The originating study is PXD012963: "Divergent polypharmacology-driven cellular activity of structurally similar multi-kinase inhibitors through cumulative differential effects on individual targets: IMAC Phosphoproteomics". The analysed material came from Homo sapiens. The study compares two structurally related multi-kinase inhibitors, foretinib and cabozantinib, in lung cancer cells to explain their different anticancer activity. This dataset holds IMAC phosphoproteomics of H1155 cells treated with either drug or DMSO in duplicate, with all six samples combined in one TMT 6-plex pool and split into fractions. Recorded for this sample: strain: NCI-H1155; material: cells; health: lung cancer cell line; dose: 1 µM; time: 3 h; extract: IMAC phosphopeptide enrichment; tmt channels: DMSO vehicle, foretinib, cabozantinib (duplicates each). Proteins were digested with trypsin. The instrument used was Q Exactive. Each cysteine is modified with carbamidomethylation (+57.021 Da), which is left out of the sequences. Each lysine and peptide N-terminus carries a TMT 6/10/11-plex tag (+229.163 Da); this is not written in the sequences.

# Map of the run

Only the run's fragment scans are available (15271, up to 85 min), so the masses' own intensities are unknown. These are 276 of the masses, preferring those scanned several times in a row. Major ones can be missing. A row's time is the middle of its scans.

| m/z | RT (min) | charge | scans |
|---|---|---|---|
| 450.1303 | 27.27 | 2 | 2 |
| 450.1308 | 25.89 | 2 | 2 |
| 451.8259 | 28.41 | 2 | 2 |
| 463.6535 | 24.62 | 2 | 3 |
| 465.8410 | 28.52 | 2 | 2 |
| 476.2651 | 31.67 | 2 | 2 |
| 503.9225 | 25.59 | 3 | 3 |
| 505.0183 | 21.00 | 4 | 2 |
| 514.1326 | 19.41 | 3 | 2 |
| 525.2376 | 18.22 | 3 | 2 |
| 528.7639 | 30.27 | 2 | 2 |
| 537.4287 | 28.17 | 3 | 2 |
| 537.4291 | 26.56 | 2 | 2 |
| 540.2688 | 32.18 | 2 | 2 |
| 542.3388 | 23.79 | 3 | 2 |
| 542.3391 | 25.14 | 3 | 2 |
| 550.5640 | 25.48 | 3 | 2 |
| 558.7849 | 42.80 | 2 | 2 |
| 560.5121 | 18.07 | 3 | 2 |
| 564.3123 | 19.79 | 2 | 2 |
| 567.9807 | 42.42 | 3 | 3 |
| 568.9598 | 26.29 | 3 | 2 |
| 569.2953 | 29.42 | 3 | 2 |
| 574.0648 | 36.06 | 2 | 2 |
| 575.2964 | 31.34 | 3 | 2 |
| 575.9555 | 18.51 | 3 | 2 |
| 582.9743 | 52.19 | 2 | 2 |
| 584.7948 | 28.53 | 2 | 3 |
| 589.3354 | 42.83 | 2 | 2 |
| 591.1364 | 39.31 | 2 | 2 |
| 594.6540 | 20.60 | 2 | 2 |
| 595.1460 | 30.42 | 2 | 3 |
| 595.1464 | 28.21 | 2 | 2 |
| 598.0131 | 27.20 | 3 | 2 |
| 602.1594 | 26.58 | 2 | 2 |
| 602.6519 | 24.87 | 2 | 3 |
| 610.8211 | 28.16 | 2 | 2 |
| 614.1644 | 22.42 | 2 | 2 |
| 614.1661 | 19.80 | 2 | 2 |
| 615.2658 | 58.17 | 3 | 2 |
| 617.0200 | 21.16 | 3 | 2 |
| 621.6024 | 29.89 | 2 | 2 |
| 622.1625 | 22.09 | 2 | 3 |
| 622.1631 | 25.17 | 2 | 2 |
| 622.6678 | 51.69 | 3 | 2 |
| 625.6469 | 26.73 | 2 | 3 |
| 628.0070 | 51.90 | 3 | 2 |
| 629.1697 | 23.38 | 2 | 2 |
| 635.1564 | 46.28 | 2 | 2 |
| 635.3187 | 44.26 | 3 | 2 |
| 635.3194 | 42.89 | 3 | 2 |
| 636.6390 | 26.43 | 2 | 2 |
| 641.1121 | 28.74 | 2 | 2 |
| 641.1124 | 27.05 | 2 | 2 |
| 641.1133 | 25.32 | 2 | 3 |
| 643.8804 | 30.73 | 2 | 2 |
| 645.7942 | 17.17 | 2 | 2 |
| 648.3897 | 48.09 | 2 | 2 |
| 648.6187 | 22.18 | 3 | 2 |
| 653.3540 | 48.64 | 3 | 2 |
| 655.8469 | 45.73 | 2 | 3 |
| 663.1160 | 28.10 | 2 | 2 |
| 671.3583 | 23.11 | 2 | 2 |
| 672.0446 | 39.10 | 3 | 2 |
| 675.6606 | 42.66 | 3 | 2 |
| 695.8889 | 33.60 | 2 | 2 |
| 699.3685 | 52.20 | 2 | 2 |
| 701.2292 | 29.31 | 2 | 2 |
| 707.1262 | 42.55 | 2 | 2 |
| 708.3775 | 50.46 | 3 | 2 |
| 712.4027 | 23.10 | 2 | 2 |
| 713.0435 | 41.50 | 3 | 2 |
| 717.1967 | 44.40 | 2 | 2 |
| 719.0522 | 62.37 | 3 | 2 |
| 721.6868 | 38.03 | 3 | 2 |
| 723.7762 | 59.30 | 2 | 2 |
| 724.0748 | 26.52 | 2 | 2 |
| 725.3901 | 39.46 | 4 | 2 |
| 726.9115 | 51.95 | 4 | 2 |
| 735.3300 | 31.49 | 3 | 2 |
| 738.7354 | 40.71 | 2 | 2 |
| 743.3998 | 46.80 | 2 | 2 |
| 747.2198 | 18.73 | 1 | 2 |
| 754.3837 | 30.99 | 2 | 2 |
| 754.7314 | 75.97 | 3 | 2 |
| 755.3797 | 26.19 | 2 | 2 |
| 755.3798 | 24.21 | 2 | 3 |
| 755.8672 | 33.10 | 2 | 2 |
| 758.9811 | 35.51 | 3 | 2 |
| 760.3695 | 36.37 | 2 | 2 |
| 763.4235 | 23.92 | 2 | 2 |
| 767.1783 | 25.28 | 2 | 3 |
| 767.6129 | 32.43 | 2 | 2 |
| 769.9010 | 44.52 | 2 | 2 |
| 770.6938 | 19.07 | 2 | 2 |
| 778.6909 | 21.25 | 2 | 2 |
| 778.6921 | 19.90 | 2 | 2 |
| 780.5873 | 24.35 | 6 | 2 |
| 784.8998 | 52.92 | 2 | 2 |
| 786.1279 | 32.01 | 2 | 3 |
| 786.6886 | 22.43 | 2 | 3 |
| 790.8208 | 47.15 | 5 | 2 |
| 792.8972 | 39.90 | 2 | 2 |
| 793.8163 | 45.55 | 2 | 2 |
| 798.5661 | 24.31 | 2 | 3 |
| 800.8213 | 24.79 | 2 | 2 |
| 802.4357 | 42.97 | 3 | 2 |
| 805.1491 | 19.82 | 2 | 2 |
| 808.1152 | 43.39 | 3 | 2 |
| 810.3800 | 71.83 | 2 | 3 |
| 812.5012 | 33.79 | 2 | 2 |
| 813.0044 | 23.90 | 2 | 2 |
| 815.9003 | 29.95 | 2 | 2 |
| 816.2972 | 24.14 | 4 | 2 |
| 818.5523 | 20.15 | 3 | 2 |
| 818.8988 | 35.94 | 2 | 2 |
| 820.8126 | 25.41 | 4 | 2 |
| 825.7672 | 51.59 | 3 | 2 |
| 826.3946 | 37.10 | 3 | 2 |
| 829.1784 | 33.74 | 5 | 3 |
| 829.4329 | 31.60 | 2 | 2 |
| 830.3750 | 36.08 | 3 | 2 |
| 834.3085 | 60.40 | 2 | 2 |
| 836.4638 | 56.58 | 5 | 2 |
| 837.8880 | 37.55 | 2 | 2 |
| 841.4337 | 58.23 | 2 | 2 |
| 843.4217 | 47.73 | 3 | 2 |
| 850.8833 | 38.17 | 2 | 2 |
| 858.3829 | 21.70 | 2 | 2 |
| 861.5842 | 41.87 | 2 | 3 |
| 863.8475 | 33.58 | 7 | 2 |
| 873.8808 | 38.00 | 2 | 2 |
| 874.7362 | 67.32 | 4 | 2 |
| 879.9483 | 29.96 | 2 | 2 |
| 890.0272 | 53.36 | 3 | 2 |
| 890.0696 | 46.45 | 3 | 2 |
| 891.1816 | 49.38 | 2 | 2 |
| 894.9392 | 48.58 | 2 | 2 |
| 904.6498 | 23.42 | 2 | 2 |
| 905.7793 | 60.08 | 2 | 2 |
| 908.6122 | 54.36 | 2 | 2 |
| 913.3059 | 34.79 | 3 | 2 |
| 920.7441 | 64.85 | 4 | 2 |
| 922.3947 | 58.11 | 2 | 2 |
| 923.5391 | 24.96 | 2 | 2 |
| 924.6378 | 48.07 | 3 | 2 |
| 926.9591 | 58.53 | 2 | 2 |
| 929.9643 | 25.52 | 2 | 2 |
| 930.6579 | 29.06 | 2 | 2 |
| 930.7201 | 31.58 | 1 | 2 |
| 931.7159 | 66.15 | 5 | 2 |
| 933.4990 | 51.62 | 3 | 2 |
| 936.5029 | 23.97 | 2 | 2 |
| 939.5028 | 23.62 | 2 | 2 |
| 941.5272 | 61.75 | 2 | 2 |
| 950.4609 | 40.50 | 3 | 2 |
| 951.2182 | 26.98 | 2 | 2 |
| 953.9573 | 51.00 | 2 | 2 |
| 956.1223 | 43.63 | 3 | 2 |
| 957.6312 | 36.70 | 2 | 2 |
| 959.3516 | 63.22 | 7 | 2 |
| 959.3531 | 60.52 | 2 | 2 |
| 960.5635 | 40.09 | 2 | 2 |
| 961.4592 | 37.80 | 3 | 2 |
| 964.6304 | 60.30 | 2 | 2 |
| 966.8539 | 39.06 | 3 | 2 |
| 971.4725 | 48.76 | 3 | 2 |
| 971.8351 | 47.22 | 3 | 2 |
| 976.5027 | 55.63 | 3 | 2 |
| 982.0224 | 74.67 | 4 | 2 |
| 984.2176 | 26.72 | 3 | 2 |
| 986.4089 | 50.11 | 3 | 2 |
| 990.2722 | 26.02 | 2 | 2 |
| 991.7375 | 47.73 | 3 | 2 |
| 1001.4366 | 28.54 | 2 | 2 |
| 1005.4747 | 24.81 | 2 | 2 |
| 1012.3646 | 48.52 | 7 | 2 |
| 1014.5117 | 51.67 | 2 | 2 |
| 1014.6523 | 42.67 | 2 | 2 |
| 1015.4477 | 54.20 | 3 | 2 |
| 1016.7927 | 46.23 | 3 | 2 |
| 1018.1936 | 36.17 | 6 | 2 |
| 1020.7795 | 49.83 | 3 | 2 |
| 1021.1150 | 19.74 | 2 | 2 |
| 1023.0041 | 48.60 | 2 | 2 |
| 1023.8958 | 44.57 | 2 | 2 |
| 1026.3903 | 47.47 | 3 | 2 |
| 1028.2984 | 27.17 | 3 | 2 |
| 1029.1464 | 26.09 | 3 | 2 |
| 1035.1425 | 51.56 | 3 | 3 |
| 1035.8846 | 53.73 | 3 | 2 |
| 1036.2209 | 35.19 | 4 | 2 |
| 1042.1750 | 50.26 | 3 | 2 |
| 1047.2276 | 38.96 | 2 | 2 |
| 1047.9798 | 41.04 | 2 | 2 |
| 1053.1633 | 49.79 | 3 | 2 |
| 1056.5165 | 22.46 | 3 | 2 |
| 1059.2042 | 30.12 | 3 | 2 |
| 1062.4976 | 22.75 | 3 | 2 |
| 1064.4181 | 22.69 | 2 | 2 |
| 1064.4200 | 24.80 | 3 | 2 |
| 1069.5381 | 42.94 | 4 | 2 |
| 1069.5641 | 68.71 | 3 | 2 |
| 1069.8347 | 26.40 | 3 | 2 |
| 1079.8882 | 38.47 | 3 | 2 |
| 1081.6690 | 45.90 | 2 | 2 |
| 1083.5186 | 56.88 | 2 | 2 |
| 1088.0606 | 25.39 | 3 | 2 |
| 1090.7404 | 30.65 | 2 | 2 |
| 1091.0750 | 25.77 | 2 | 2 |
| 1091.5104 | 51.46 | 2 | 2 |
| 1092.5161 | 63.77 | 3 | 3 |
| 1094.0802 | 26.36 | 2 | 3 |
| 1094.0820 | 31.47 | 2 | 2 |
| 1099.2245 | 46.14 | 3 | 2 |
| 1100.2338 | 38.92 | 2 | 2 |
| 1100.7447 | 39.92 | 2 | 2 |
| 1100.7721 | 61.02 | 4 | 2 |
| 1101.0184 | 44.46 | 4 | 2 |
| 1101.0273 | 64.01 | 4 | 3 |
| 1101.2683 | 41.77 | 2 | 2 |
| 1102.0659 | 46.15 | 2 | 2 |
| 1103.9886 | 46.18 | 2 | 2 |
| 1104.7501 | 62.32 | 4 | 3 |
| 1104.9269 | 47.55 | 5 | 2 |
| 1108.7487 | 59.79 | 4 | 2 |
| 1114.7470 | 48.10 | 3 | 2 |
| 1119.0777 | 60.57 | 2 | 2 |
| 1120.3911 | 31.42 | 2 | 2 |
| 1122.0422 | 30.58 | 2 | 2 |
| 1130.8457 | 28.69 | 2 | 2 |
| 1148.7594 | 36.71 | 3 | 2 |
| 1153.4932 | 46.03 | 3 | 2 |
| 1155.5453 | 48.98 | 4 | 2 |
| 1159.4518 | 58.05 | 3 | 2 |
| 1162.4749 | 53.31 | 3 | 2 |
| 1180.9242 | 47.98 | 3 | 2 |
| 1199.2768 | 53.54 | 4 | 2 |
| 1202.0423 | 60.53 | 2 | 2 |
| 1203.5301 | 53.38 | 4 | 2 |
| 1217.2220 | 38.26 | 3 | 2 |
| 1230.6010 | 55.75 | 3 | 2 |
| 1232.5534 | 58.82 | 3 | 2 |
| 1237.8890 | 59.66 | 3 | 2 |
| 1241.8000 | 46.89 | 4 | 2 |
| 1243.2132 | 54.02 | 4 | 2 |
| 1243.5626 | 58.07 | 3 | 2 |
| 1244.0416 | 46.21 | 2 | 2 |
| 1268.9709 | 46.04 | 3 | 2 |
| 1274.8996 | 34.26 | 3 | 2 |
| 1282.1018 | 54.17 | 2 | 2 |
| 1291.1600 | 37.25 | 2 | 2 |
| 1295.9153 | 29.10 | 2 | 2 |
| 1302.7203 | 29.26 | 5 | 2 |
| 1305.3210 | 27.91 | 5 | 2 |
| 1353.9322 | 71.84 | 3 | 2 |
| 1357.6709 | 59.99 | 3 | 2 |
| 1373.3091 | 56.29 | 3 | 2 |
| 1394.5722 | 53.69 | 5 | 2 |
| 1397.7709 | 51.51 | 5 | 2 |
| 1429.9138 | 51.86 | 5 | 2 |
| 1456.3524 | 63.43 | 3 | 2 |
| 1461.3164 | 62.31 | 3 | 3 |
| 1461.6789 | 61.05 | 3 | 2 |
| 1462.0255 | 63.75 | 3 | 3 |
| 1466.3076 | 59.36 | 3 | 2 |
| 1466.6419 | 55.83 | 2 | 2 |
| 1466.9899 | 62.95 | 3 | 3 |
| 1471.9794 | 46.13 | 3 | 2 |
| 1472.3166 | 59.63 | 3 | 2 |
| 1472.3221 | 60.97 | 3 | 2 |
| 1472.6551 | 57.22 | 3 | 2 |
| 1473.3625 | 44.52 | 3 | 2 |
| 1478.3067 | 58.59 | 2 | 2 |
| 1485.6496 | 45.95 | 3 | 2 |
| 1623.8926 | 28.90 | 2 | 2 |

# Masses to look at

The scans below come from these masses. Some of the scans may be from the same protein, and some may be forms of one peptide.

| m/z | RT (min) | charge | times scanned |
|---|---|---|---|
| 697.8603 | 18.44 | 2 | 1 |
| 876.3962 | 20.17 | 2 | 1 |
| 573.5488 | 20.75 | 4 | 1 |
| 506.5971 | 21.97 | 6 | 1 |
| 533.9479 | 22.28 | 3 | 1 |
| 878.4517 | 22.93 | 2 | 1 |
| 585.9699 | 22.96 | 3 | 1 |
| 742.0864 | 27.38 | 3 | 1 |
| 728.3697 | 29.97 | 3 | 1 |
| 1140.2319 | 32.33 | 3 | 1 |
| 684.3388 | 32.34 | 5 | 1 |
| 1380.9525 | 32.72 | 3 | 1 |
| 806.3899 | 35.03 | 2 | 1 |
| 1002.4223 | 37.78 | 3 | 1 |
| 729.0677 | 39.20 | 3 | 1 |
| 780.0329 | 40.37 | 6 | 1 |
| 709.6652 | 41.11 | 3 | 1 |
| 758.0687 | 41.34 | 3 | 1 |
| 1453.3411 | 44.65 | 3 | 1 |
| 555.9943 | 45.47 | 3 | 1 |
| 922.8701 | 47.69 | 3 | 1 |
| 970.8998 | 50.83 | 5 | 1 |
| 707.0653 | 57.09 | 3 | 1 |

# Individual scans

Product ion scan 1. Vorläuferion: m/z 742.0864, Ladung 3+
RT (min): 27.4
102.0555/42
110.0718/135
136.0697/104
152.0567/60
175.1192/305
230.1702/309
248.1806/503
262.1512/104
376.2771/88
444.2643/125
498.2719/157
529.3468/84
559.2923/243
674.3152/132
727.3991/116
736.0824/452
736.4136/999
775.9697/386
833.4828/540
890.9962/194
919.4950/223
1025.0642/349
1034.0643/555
What each peak is:
y1: 175.1192
y5: 529.3468
y11^2+: 775.9697
y12^2+: 833.4828
y13^2+: 890.9962
b2: 444.2643
b3: 559.2923
b4: 674.3152
b8^2+: 727.3991
b12^2+: 919.4950
prec-H2O^3+: 736.0824
prec-NH3^3+: 736.4136
immonium E: 102.0555
immonium H: 110.0718
intact tag: 230.1702
Proposed peptide: VDDDRKHEIEAAIVR, probability 0.99
From: Cullin-3 (CUL3, Q13618)

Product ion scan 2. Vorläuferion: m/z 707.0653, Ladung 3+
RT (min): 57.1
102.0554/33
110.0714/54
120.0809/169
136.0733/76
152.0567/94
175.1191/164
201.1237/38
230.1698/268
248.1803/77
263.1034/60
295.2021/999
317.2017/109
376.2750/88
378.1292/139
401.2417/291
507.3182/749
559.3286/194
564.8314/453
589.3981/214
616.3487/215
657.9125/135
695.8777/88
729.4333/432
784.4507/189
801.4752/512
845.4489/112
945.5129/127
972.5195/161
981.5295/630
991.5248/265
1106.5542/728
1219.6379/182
What each peak is:
y1: 175.1191
y3: 589.3981
y3^2+: 295.2021
y5: 801.4752
y5^2+: 401.2417
y7^2+: 507.3182
y8^2+: 564.8314
y10^2+: 695.8777
y13^2+: 845.4489
b1: 317.2017
b3: 559.3286
b4: 616.3487
b5: 729.4333
b7: 991.5248
b8: 1106.5542
b9: 1219.6379
y5-NH3: 784.4507
int FD: 263.1034
int FDD: 378.1292
immonium E: 102.0554
immonium F: 120.0809
intact tag: 230.1698
Proposed peptide: SLEGIFDDIVPDGKR, probability 0.99
From: Rho guanine nucleotide exchange factor TIAM1 (TIAM1, Q13009)

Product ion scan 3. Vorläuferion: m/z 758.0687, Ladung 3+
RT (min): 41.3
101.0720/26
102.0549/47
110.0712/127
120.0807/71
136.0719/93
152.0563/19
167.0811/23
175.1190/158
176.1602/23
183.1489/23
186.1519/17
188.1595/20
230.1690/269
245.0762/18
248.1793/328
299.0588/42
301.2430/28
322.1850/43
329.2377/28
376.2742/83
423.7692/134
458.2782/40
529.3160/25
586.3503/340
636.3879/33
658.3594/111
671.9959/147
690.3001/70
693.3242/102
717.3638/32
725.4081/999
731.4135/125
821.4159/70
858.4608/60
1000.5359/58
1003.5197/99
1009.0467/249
What each peak is:
y1: 175.1190
y5^2+: 423.7692
y8^2+: 586.3503
b1: 329.2377
b2: 458.2782
b3: 529.3160
b4: 658.3594
b5: 821.4159
b7-H3PO4: 1003.5197
a1: 301.2430
prec-H3PO4^3+: 725.4081
immonium Q: 101.0720
immonium E: 102.0549
intact tag: 230.1690
Proposed peptide: VEAEYLS(ph)PLDKSQVR, probability 0.99
From: Zinc finger protein 217 (ZNF217, O75362)

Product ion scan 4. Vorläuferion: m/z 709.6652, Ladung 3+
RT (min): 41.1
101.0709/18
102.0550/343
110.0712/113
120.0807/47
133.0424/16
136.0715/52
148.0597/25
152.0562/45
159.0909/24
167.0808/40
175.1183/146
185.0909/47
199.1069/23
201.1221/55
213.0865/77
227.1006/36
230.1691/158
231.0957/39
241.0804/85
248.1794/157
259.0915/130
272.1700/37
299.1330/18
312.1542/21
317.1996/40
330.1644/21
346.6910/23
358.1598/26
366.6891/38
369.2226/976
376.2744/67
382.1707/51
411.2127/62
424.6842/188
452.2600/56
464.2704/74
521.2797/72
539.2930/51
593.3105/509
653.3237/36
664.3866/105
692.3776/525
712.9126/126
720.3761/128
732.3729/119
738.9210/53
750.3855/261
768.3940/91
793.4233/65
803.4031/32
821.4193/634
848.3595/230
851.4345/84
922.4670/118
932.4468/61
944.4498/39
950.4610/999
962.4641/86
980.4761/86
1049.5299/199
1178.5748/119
What each peak is:
y1: 175.1183
y2: 272.1700
y3: 369.2226
y7: 848.3595
y7^2+: 424.6842
b1: 317.1996
b2: 464.2704
b3: 593.3105
b4: 692.3776
b5: 821.4193
b6: 950.4610
b7: 1049.5299
b8: 1178.5748
y4-H3PO4: 452.2600
y5-H3PO4: 539.2930
y7-H3PO4: 750.3855
y8-H3PO4: 851.4345
y9-H3PO4: 980.4761
b5-H2O: 803.4031
b6-H2O: 932.4468
a4: 664.3866
a5: 793.4233
a6: 922.4670
int TP: 199.1069
int ET-H2O: 213.0865
int ET: 231.0957
int EE-H2O: 241.0804
int EE: 259.0915
int PNS: 299.1330
int VET-H2O: 312.1542
int VET: 330.1644
int EVE: 358.1598
immonium E: 102.0550
immonium F: 120.0807
intact tag: 230.1691
Proposed peptide: SFEVEEVETPNST(ph)PPR, probability 0.95
From: Septin-9 (SEPTIN9, Q9UHD8)

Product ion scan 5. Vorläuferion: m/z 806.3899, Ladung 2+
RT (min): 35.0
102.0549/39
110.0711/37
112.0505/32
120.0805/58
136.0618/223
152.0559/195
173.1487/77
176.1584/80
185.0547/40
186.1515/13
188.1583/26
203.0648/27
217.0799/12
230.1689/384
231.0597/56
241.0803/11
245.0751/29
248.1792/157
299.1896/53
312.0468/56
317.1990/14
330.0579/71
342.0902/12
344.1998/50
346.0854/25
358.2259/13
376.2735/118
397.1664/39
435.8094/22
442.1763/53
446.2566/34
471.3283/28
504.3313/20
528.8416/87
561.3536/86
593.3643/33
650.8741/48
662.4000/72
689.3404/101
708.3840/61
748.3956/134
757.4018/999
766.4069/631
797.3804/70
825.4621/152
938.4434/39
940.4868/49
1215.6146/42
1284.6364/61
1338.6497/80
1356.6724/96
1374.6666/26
What each peak is:
y1: 376.2735
y2: 504.3313
y3: 561.3536
y4: 662.4000
y5: 825.4621
y6: 940.4868
y8: 1215.6146
b1: 397.1664
b2-H3PO4: 446.2566
b4-H3PO4: 689.3404
prec-H3PO4^2+: 757.4018
prec-H2O^2+: 797.3804
immonium F: 120.0805
intact tag: 230.1689
Proposed peptide: S(ph)FQDYTGQK, probability 0.99
From: Zinc finger CCHC domain-containing protein 17 (ZCCHC17, Q9NP64)

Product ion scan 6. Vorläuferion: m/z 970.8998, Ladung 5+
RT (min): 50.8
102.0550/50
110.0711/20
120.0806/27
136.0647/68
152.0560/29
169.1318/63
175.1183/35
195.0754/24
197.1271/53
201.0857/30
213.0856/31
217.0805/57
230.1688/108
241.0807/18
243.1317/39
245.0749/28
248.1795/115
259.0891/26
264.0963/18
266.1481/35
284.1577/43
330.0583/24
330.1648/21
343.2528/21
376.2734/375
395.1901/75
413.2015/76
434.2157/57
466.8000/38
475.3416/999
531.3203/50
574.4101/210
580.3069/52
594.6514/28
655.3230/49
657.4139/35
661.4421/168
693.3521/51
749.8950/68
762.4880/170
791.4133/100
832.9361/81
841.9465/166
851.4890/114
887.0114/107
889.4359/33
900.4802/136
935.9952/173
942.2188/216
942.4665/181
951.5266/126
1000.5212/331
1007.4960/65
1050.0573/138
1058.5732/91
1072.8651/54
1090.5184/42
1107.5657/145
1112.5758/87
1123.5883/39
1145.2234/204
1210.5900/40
What each peak is:
y1: 376.2734
y2: 475.3416
y3: 574.4101
y4: 661.4421
y5: 762.4880
b1: 343.2528
b5^2+: 580.3069
b7^2+: 693.3521
b8^2+: 749.8950
b11^2+: 900.4802
b12^2+: 935.9952
b13^2+: 1000.5212
b14^2+: 1050.0573
b15^2+: 1107.5657
b22^3+: 1072.8651
b4-H3PO4^2+: 466.8000
b5-H3PO4^2+: 531.3203
b9-H2O^2+: 791.4133
b10-H2O^2+: 841.9465
b11-H3PO4^2+: 851.4890
b12-H3PO4^2+: 887.0114
b13-H3PO4^2+: 951.5266
b15-H3PO4^2+: 1058.5732
int PV-CO: 169.1318
int PV: 197.1271
int AE: 201.0857
int ES: 217.0805
int EE-H2O: 241.0807
int EL: 243.1317
int DE: 245.0749
int EE: 259.0891
int PVS-H2O: 266.1481
int PVS: 284.1577
int SEI: 330.1648
int SEPV: 413.2015
int PVSEIE: 655.3230
immonium E: 102.0550
intact tag: 230.1688
Proposed peptide: LYKS(ph)EPELTTVAEVDESNGEEKSEPVSEIETSVVK as its M+2 isotope, probability 0.90
From: Pleckstrin homology domain-containing family A member 5 (PLEKHA5, Q9HAU0)

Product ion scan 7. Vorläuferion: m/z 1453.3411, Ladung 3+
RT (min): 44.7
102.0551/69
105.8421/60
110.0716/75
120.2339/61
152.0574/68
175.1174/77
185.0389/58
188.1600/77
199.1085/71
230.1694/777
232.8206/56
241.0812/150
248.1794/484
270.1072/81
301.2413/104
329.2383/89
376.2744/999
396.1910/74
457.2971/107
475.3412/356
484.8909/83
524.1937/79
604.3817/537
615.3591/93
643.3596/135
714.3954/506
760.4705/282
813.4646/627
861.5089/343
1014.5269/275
What each peak is: nothing assigned
Proposed peptide: unassigned

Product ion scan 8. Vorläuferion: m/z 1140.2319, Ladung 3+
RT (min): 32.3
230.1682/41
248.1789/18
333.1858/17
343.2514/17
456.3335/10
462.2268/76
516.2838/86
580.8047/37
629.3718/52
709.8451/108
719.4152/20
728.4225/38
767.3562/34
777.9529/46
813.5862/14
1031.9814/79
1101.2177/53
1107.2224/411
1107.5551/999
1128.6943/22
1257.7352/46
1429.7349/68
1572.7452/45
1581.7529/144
What each peak is:
y3: 333.1858
y4: 462.2268
y7^2+: 516.2838
y8^2+: 580.8047
y10^2+: 709.8451
y11^2+: 767.3562
b1: 343.2514
b2: 456.3335
b3: 813.5862
b6: 1128.6943
b7: 1257.7352
b7^2+: 629.3718
b9^2+: 728.4225
b10^2+: 777.9529
y16-H3PO4^2+: 1031.9814
b9-H2O^2+: 719.4152
b19-H3PO4^2+: 1429.7349
intact tag: 230.1682
Proposed peptide: LLKEGEEPTVYS(ph)DEEEPKDESAR as its M+1 isotope, probability 0.90; else LLKEGEEPT(ph)VYSDEEEPKDESAR as its M+1 isotope, probability 0.10
From: Membrane-associated progesterone receptor component 1 (PGRMC1, O00264)

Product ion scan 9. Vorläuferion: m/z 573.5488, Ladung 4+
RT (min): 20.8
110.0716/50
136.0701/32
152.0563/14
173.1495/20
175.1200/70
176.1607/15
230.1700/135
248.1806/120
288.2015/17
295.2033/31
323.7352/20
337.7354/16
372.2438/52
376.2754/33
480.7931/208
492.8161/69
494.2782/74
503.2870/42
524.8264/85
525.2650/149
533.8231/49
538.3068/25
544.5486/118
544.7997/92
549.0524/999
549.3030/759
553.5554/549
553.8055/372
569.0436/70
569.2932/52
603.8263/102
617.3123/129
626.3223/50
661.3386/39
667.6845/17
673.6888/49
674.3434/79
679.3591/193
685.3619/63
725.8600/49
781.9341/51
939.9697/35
What each peak is:
y1: 175.1200
y6^2+: 480.7931
y7^2+: 538.3068
y8^2+: 603.8263
y9^2+: 661.3386
y10^2+: 725.8600
b2^2+: 337.7354
b3-H3PO4^2+: 372.2438
b5-H3PO4^2+: 494.2782
b7-H3PO4^2+: 617.3123
b8-H3PO4^2+: 674.3434
prec-H3PO4^4+: 549.0524
prec-H2O^4+: 569.0436
prec-NH3^4+: 569.2932
intact tag: 230.1700
prec-H3PO4^4+ isotope: 549.3030
Proposed peptide: SKS(ph)EDMDNVQSKR, probability 0.75; else S(ph)KSEDMDNVQSKR, probability 0.20
From: Activating transcription factor 7-interacting protein 1 (ATF7IP, Q6VMQ6)

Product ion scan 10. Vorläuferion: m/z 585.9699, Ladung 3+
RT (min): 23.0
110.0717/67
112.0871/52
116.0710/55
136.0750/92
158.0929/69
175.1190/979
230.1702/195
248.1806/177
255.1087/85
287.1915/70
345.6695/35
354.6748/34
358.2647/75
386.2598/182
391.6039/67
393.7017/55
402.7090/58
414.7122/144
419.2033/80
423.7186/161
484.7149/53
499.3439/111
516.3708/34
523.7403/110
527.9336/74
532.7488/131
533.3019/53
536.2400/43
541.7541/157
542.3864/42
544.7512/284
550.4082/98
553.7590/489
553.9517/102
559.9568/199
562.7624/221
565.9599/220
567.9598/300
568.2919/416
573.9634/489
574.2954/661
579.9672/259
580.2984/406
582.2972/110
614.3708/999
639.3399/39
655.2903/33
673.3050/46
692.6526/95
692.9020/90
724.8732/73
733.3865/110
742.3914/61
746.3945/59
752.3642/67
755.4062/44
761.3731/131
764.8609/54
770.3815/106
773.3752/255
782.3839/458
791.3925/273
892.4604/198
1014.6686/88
What each peak is:
y1: 175.1190
y5^2+: 354.6748
b1: 287.1915
b2: 386.2598
b3: 499.3439
b4: 614.3708
b6: 892.4604
b8^2+: 582.2972
b11^2+: 791.3925
y1-NH3: 158.0929
y3-H2O: 419.2033
y5-H2O^2+: 345.6695
y6-H2O^2+: 423.7186
y8-H2O^2+: 562.7624
b10-H2O^2+: 724.8732
b11-H2O^2+: 782.3839
a2: 358.2647
prec-H2O^3+: 579.9672
prec-NH3^3+: 580.2984
immonium R-NH3: 112.0871
immonium Y: 136.0750
intact tag: 230.1702
Proposed peptide: GVIDYDRDRFDR, probability 0.99
From: YLP motif-containing protein 1 (YLPM1, P49750)

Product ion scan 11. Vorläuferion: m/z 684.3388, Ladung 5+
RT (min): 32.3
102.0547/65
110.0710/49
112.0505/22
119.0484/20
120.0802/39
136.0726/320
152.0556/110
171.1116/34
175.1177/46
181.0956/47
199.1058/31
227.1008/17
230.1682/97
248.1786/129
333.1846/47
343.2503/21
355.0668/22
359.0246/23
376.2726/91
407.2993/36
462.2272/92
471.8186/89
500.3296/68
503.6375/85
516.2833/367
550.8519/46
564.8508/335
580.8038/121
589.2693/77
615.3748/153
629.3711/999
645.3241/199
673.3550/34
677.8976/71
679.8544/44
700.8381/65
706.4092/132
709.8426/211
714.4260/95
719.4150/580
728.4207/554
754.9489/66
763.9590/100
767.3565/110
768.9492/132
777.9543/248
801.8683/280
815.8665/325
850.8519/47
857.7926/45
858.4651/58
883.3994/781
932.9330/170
What each peak is:
y1: 175.1177
y3: 333.1846
y4: 462.2272
y7^2+: 516.2833
y8^2+: 580.8038
y9^2+: 645.3241
y10^2+: 709.8426
y11^2+: 767.3565
y12^2+: 850.8519
b1: 343.2503
b3^2+: 407.2993
b4^2+: 471.8186
b5^2+: 500.3296
b6^2+: 564.8508
b7^2+: 629.3711
b8^2+: 677.8976
b9^2+: 728.4207
b10^2+: 777.9543
y10-H2O^2+: 700.8381
y12-H3PO4^2+: 801.8683
y13-H3PO4^2+: 883.3994
y14-H3PO4^2+: 932.9330
b9-H2O^2+: 719.4150
b10-H2O^2+: 768.9492
int PT-CO: 171.1116
int PT-H2O: 181.0956
int PT: 199.1058
int EP: 227.1008
immonium E: 102.0547
immonium Y: 136.0726
intact tag: 230.1682
Proposed peptide: LLKEGEEPTVYS(ph)DEEEPKDESAR, probability 0.90
From: Membrane-associated progesterone receptor component 1 (PGRMC1, O00264)

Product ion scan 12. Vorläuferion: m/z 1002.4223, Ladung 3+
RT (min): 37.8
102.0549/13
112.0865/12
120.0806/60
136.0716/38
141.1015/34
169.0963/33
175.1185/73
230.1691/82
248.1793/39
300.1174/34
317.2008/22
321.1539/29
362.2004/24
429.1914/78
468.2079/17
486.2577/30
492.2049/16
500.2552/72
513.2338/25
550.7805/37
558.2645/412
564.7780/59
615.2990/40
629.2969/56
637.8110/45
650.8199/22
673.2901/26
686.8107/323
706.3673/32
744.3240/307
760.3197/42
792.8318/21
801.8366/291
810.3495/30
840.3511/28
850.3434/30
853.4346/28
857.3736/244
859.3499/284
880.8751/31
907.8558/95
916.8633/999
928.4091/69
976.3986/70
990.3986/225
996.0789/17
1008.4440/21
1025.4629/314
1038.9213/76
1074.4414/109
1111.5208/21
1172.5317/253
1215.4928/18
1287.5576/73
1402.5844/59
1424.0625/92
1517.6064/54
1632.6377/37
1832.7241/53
What each peak is:
y1: 175.1185
y4: 558.2645
y5: 673.2901
y6: 760.3197
y7: 857.3736
y7^2+: 429.1914
y8: 928.4091
y9: 1025.4629
y9^2+: 513.2338
y10: 1172.5317
y11: 1287.5576
y12: 1402.5844
y13: 1517.6064
y14: 1632.6377
b1: 317.2008
b4^2+: 362.2004
b6^2+: 500.2552
b7^2+: 564.7780
b8^2+: 629.2969
b9^2+: 686.8107
b10^2+: 744.3240
b11^2+: 801.8366
b12^2+: 859.3499
b13: 1832.7241
b13^2+: 916.8633
b14^2+: 990.3986
b15^2+: 1038.9213
b16^2+: 1074.4414
y2-NH3: 321.1539
y7-NH3: 840.3511
y9-NH3: 1008.4440
b4-NH3: 706.3673
b5-NH3: 853.4346
b7-NH3: 1111.5208
b11-H2O^2+: 792.8318
b12-H2O^2+: 850.3434
b13-H2O^2+: 907.8558
b19-NH3^2+: 1215.4928
prec-H2O^3+: 996.0789
int PA-CO: 141.1015
int PA: 169.0963
int PSD: 300.1174
int PAPSD: 468.2079
immonium E: 102.0549
immonium R-NH3: 112.0865
immonium F: 120.0806
intact tag: 230.1691
Proposed peptide: SYSRFEEEDDDDDFPAPSDGYYR as its M+1 isotope, probability 0.99
From: Synaptic vesicle glycoprotein 2A (SV2A, Q7L0J3)

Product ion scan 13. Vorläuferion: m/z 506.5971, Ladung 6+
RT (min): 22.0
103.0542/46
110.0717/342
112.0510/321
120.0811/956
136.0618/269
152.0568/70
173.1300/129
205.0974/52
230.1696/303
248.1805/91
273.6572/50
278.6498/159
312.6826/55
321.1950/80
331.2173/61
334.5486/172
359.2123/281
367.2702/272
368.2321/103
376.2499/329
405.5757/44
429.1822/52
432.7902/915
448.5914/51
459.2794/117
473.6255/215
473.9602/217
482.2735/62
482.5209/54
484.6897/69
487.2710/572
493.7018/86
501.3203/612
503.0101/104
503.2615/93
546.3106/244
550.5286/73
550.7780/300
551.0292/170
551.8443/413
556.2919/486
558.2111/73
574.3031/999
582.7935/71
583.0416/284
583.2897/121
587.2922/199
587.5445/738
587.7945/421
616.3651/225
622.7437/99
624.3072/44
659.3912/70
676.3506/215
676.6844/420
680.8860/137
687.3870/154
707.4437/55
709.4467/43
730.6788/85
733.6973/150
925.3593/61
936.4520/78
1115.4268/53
What each peak is:
y2^2+: 367.2702
y3^2+: 432.7902
y4^2+: 501.3203
y4^3+: 334.5486
y5^2+: 551.8443
y5^3+: 368.2321
y6^2+: 616.3651
y7^2+: 680.8860
y12^3+: 676.3506
y14^3+: 733.6973
b1: 359.2123
b2: 487.2710
b3: 574.3031
b4: 687.3870
b3-H2O: 556.2919
a1: 331.2173
a2: 459.2794
a3: 546.3106
a4: 659.3912
prec-H2O^6+: 503.2615
int FG: 205.0974
immonium H: 110.0717
immonium F: 120.0811
intact tag: 230.1696
y12^3+ isotope: 676.6844
Proposed peptide: EQSIFGDHRDEEEETHMKK as its M+2 isotope, probability 0.99
From: Drebrin (DBN1, Q16643)

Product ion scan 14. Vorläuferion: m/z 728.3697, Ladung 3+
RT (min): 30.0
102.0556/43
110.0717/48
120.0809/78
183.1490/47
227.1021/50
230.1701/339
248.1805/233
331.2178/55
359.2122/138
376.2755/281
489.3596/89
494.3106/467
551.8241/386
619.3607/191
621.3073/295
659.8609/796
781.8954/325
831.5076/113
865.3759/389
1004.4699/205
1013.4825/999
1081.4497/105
What each peak is:
y1: 376.2755
y3: 619.3607
y5: 831.5076
y6^2+: 494.3106
y7^2+: 551.8241
y9^2+: 659.8609
y11^2+: 781.8954
b1: 359.2122
b3: 621.3073
b5: 865.3759
b7: 1081.4497
a1: 331.2178
immonium E: 102.0556
immonium F: 120.0809
intact tag: 230.1701
Proposed peptide: EFDEDSEDRLVNEK, probability 0.99
From: Septin-9 (SEPTIN9, Q9UHD8)

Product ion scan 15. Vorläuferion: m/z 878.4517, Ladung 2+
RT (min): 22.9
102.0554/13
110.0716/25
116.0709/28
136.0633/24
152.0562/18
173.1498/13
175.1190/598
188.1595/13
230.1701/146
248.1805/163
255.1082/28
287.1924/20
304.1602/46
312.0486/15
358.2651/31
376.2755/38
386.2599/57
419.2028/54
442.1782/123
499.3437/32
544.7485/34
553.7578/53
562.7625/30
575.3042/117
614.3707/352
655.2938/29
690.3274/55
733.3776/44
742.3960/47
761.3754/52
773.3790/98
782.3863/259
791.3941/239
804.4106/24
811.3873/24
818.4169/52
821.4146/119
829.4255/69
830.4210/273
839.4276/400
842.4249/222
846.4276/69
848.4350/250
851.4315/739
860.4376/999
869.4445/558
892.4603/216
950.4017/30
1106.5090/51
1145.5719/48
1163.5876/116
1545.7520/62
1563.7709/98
The same neutral mass as scan 10, at another charge and at about the same time. Recurring here: that scan's b1, b2, b3, b4, b6, b11^2+ and y1.
What each peak is:
y1: 175.1190
b1: 287.1924
b2: 386.2599
b3: 499.3437
b4: 614.3707
b6: 892.4603
b8: 1163.5876
b11^2+: 791.3941
y3-H2O: 419.2028
y4-H2O: 575.3042
y5-H2O: 690.3274
y6-H2O: 846.4276
y8-H2O^2+: 562.7625
b8-H2O: 1145.5719
b11-H2O: 1563.7709
b11-H2O^2+: 782.3863
a2: 358.2651
prec-H2O^2+: 869.4445
intact tag: 230.1701
Proposed peptide: GVIDYDRDRFDR, probability 0.99
From: YLP motif-containing protein 1 (YLPM1, P49750)

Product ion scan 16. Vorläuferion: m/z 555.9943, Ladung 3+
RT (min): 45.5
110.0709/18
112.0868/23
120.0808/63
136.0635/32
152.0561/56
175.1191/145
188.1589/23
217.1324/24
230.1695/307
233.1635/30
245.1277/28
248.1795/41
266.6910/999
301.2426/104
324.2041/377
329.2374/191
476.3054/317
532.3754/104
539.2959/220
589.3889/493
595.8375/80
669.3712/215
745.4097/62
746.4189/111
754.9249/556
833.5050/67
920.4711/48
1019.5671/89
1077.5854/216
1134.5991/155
What each peak is:
y1: 175.1191
y2: 532.3754
y2^2+: 266.6910
y3^2+: 324.2041
y7: 1077.5854
y7^2+: 539.2959
y8^2+: 595.8375
y9^2+: 669.3712
b1: 329.2374
b2: 476.3054
b3: 589.3889
b5: 833.5050
b7: 1019.5671
b8: 1134.5991
a1: 301.2426
int PF-CO: 217.1324
int PF: 245.1277
immonium R-NH3: 112.0868
immonium F: 120.0808
intact tag: 230.1695
Proposed peptide: VFLPFADDKR, probability 0.99
From: X-ray repair cross-complementing protein 6 (XRCC6, P12956)

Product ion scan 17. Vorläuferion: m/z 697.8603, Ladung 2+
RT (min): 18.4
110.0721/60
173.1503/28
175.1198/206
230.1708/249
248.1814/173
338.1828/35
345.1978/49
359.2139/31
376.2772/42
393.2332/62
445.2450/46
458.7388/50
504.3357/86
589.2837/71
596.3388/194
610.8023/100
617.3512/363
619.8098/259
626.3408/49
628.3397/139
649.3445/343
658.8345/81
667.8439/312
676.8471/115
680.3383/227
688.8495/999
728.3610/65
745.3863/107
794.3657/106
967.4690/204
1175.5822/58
What each peak is:
y1: 175.1198
y2: 338.1828
y4: 589.2837
y5: 745.3863
b1: 393.2332
b8^2+: 610.8023
y5-NH3: 728.3610
prec-H2O^2+: 688.8495
immonium H: 110.0721
intact tag: 230.1708
Proposed peptide: YAADRNHYR, probability 0.98
From: Y-box-binding protein 1 (YBX1, P67809)

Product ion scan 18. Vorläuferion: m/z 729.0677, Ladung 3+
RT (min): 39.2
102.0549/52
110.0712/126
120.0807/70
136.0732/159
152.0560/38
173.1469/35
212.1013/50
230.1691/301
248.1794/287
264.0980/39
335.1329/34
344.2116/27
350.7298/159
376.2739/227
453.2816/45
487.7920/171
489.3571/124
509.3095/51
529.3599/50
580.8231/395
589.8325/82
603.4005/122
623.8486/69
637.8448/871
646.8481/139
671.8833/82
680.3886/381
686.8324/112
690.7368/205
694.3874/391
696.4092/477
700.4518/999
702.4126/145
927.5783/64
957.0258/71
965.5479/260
What each peak is:
y1: 376.2739
y2: 489.3571
y3: 603.4005
y4: 700.4518
y4^2+: 350.7298
y6: 927.5783
b1: 344.2116
b4^2+: 453.2816
b8^2+: 686.8324
b5-H3PO4^2+: 487.7920
b7-H3PO4^2+: 580.8231
b8-H3PO4^2+: 637.8448
b9-H3PO4^2+: 694.3874
prec-H3PO4^3+: 696.4092
int PN: 212.1013
immonium F: 120.0807
intact tag: 230.1691
Proposed peptide: NKFGS(ph)ADNIPNLK, probability 0.99
From: Transmembrane and coiled-coil domains protein 1 (TMCC1, O94876)

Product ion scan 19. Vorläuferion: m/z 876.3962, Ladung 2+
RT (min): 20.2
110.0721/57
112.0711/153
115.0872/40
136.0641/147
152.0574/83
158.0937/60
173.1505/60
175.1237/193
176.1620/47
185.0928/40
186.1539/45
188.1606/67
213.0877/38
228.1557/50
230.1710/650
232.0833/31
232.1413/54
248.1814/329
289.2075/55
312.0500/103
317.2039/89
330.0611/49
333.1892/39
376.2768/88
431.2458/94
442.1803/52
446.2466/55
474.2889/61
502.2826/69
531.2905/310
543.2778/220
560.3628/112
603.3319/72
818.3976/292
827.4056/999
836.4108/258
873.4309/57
What each peak is:
y2: 232.1413
y3: 333.1892
y5: 531.2905
b1: 317.2039
b2: 431.2458
b3: 502.2826
b4: 603.3319
y1-NH3: 158.0937
b7-H2O: 873.4309
a1: 289.2075
a3: 474.2889
prec-H3PO4^2+: 827.4056
intact tag: 230.1710
Proposed peptide: SNATNSSYS(ph)PTTGR, probability 0.55; else SNATNS(ph)SYSPTTGR, probability 0.20; else SNATNSS(ph)YSPTTGR, probability 0.20
From: Rho guanine nucleotide exchange factor TIAM1 (TIAM1, Q13009)

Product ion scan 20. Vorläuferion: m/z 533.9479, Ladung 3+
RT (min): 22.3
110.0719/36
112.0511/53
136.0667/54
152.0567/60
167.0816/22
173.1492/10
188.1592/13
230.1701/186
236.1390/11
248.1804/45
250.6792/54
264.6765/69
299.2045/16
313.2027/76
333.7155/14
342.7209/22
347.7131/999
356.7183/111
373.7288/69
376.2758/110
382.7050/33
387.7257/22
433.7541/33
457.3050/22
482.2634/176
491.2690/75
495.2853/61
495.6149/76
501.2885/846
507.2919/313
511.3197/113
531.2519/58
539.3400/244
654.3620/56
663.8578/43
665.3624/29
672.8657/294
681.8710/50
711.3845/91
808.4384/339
What each peak is:
y1: 376.2758
y2: 539.3400
y3: 654.3620
y4: 711.3845
y5: 808.4384
b2: 457.3050
b3^2+: 264.6765
b4^2+: 313.2027
b8^2+: 531.2519
b3-NH3: 511.3197
b5-H3PO4^2+: 347.7131
b8-H3PO4^2+: 482.2634
prec-H3PO4^3+: 501.2885
intact tag: 230.1701
Proposed peptide: ARAPS(ph)PGDYK, probability 0.99
From: Protein AF-17 (MLLT6, P55198)

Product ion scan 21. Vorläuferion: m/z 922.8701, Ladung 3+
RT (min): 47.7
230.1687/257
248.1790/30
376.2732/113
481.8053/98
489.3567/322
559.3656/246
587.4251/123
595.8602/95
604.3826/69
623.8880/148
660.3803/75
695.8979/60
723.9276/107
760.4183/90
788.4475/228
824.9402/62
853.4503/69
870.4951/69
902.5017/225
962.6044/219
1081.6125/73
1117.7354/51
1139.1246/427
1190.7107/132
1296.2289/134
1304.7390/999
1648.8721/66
What each peak is:
y1: 376.2732
y2: 489.3567
y3: 604.3826
y6: 1117.7354
y6^2+: 559.3656
y7^2+: 623.8880
y9^2+: 723.9276
y10^2+: 788.4475
y12^2+: 902.5017
b1: 587.4251
b4: 962.6044
b4^2+: 481.8053
b6: 1190.7107
b6^2+: 595.8602
b7^2+: 660.3803
b8^2+: 695.8979
b9^2+: 760.4183
b10: 1648.8721
b10^2+: 824.9402
b11^2+: 853.4503
b13^2+: 1081.6125
b14^2+: 1139.1246
intact tag: 230.1687
Proposed peptide: KIFDIDEAEEGVKDLK as its M+1 isotope, probability 0.99
From: Eukaryotic translation initiation factor 2 subunit 2 (EIF2S2, P20042)

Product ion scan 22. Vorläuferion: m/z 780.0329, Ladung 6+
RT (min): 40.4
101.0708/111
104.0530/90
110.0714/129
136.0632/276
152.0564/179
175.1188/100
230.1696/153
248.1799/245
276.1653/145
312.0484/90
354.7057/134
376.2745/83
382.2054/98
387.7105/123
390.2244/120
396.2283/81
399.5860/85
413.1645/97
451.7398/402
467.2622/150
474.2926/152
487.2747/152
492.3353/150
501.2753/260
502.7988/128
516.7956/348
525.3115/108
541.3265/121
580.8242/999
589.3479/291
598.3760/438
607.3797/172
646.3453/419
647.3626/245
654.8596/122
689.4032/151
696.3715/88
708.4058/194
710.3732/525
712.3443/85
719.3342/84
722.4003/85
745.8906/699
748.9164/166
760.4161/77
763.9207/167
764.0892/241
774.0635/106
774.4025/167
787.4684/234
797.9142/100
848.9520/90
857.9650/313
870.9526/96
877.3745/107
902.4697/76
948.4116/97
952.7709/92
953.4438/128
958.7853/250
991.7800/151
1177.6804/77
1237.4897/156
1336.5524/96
What each peak is:
y1: 175.1188
y6^2+: 541.3265
y8^2+: 647.3626
y11^2+: 797.9142
b2: 474.2926
b4: 708.4058
b4^2+: 354.7057
b5^2+: 390.2244
b7^2+: 467.2622
b8^2+: 516.7956
b9^2+: 580.8242
b10^2+: 646.3453
b11^2+: 710.3732
b12^2+: 745.8906
y6-H3PO4^2+: 492.3353
y8-H3PO4^2+: 598.3760
y9-NH3^2+: 696.3715
y11-H3PO4^2+: 748.9164
y13-H3PO4^2+: 870.9526
int PGVQ: 382.2054
int PEDA: 413.1645
immonium Q: 101.0708
immonium M: 104.0530
immonium H: 110.0714
intact tag: 230.1696
Proposed peptide: MLPHAPGVQMQAIPEDAVHEDS(ph)GDEDGEDPDKRIS(ph)IR as its M+2 isotope, probability 0.90
From: Histone deacetylase 2 (HDAC2, Q92769)

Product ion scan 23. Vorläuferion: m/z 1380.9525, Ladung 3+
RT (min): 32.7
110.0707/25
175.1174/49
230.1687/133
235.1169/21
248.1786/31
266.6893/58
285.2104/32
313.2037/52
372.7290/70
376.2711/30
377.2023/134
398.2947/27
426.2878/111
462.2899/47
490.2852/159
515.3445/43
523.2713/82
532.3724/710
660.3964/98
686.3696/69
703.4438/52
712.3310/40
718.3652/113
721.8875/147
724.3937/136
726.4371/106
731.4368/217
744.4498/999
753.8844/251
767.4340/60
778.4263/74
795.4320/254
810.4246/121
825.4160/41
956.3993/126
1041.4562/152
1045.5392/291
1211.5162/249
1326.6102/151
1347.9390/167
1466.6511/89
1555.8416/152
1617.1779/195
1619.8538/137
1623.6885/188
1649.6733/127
What each peak is:
y1: 175.1174
y2: 532.3724
y2^2+: 266.6893
y4: 744.4498
y4^2+: 372.7290
y7: 1045.5392
y7^2+: 523.2713
b1: 377.2023
b2: 490.2852
b4: 724.3937
b5: 795.4320
b11^2+: 718.3652
b12^2+: 753.8844
b13: 1619.8538
b13^2+: 810.4246
y2-NH3: 515.3445
y4-H2O: 726.4371
y15-H3PO4^2+: 956.3993
y17-H3PO4^2+: 1041.4562
b2-CH4SO: 426.2878
b4-CH4SO: 660.3964
b5-CH4SO: 731.4368
b13-CH4SO: 1555.8416
a2: 462.2899
a5: 767.4340
int PH: 235.1169
immonium H: 110.0707
intact tag: 230.1687
Proposed peptide: M(ox)LPHAPGVQMQAIPEDAVHEDS(ph)GDEDGEDPDKR as its M+1 isotope, probability 0.90
From: Histone deacetylase 2 (HDAC2, Q92769)

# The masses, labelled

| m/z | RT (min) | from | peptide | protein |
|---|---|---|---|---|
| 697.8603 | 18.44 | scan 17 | YAADRNHYR | YBX1 |
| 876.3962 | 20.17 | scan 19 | SNATNSSYS(ph)PTTGR (site uncertain) | TIAM1 |
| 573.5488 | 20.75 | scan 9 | SKS(ph)EDMDNVQSKR (site uncertain) | ATF7IP |
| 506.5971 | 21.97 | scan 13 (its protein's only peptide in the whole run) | EQSIFGDHRDEEEETHMKK as its M+2 isotope | DBN1 (rests on one peptide) |
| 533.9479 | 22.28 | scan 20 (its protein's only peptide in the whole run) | ARAPS(ph)PGDYK | MLLT6 (rests on one peptide) |
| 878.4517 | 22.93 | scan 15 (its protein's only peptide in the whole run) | GVIDYDRDRFDR | YLPM1 (rests on one peptide) |
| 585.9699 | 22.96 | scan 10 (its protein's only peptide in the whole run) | GVIDYDRDRFDR | YLPM1 (rests on one peptide) |
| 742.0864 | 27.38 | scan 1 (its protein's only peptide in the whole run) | VDDDRKHEIEAAIVR | CUL3 (rests on one peptide) |
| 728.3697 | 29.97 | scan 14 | EFDEDSEDRLVNEK | SEPTIN9 |
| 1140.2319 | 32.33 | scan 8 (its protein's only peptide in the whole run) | LLKEGEEPTVYS(ph)DEEEPKDESAR as its M+1 isotope (site uncertain) | PGRMC1 (rests on one peptide) |
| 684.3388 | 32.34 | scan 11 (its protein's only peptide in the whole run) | LLKEGEEPTVYS(ph)DEEEPKDESAR | PGRMC1 (rests on one peptide) |
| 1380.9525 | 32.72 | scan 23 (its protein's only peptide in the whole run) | M(ox)LPHAPGVQMQAIPEDAVHEDS(ph)GDEDGEDPDKR as its M+1 isotope | HDAC2 (rests on one peptide) |
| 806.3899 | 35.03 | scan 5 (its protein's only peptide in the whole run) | S(ph)FQDYTGQK | ZCCHC17 (rests on one peptide) |
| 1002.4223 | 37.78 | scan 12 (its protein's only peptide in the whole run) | SYSRFEEEDDDDDFPAPSDGYYR as its M+1 isotope | SV2A (rests on one peptide) |
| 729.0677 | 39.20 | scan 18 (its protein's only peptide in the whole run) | NKFGS(ph)ADNIPNLK | TMCC1 (rests on one peptide) |
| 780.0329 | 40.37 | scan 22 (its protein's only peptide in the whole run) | MLPHAPGVQMQAIPEDAVHEDS(ph)GDEDGEDPDKRIS(ph)IR as its M+2 isotope | HDAC2 (rests on one peptide) |
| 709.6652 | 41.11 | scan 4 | SFEVEEVETPNST(ph)PPR | SEPTIN9 |
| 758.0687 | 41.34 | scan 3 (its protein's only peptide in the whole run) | VEAEYLS(ph)PLDKSQVR | ZNF217 (rests on one peptide) |
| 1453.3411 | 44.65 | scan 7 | unlabelled | - |
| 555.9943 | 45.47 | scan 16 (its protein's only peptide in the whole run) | VFLPFADDKR | XRCC6 (rests on one peptide) |
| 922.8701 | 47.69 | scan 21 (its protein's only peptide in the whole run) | KIFDIDEAEEGVKDLK as its M+1 isotope | EIF2S2 (rests on one peptide) |
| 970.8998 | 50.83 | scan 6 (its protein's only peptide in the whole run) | LYKS(ph)EPELTTVAEVDESNGEEKSEPVSEIETSVVK as its M+2 isotope | PLEKHA5 (rests on one peptide) |
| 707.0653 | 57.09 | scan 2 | SLEGIFDDIVPDGKR | TIAM1 |

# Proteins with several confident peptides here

- Scans 2 and 19: 2 peptides of Rho guanine nucleotide exchange factor TIAM1 (TIAM1, Q13009). These scans cover residues 350-363 and 726-740 of its 1591 residues.
- Scans 4 and 14: 2 peptides of Septin-9 (SEPTIN9, Q9UHD8). These scans cover residues 30-45 and 477-490 of its 586 residues.
- Scans 22 and 23: 2 peptides of Histone deacetylase 2 (HDAC2, Q92769). These scans cover residues 373-409 of its 488 residues.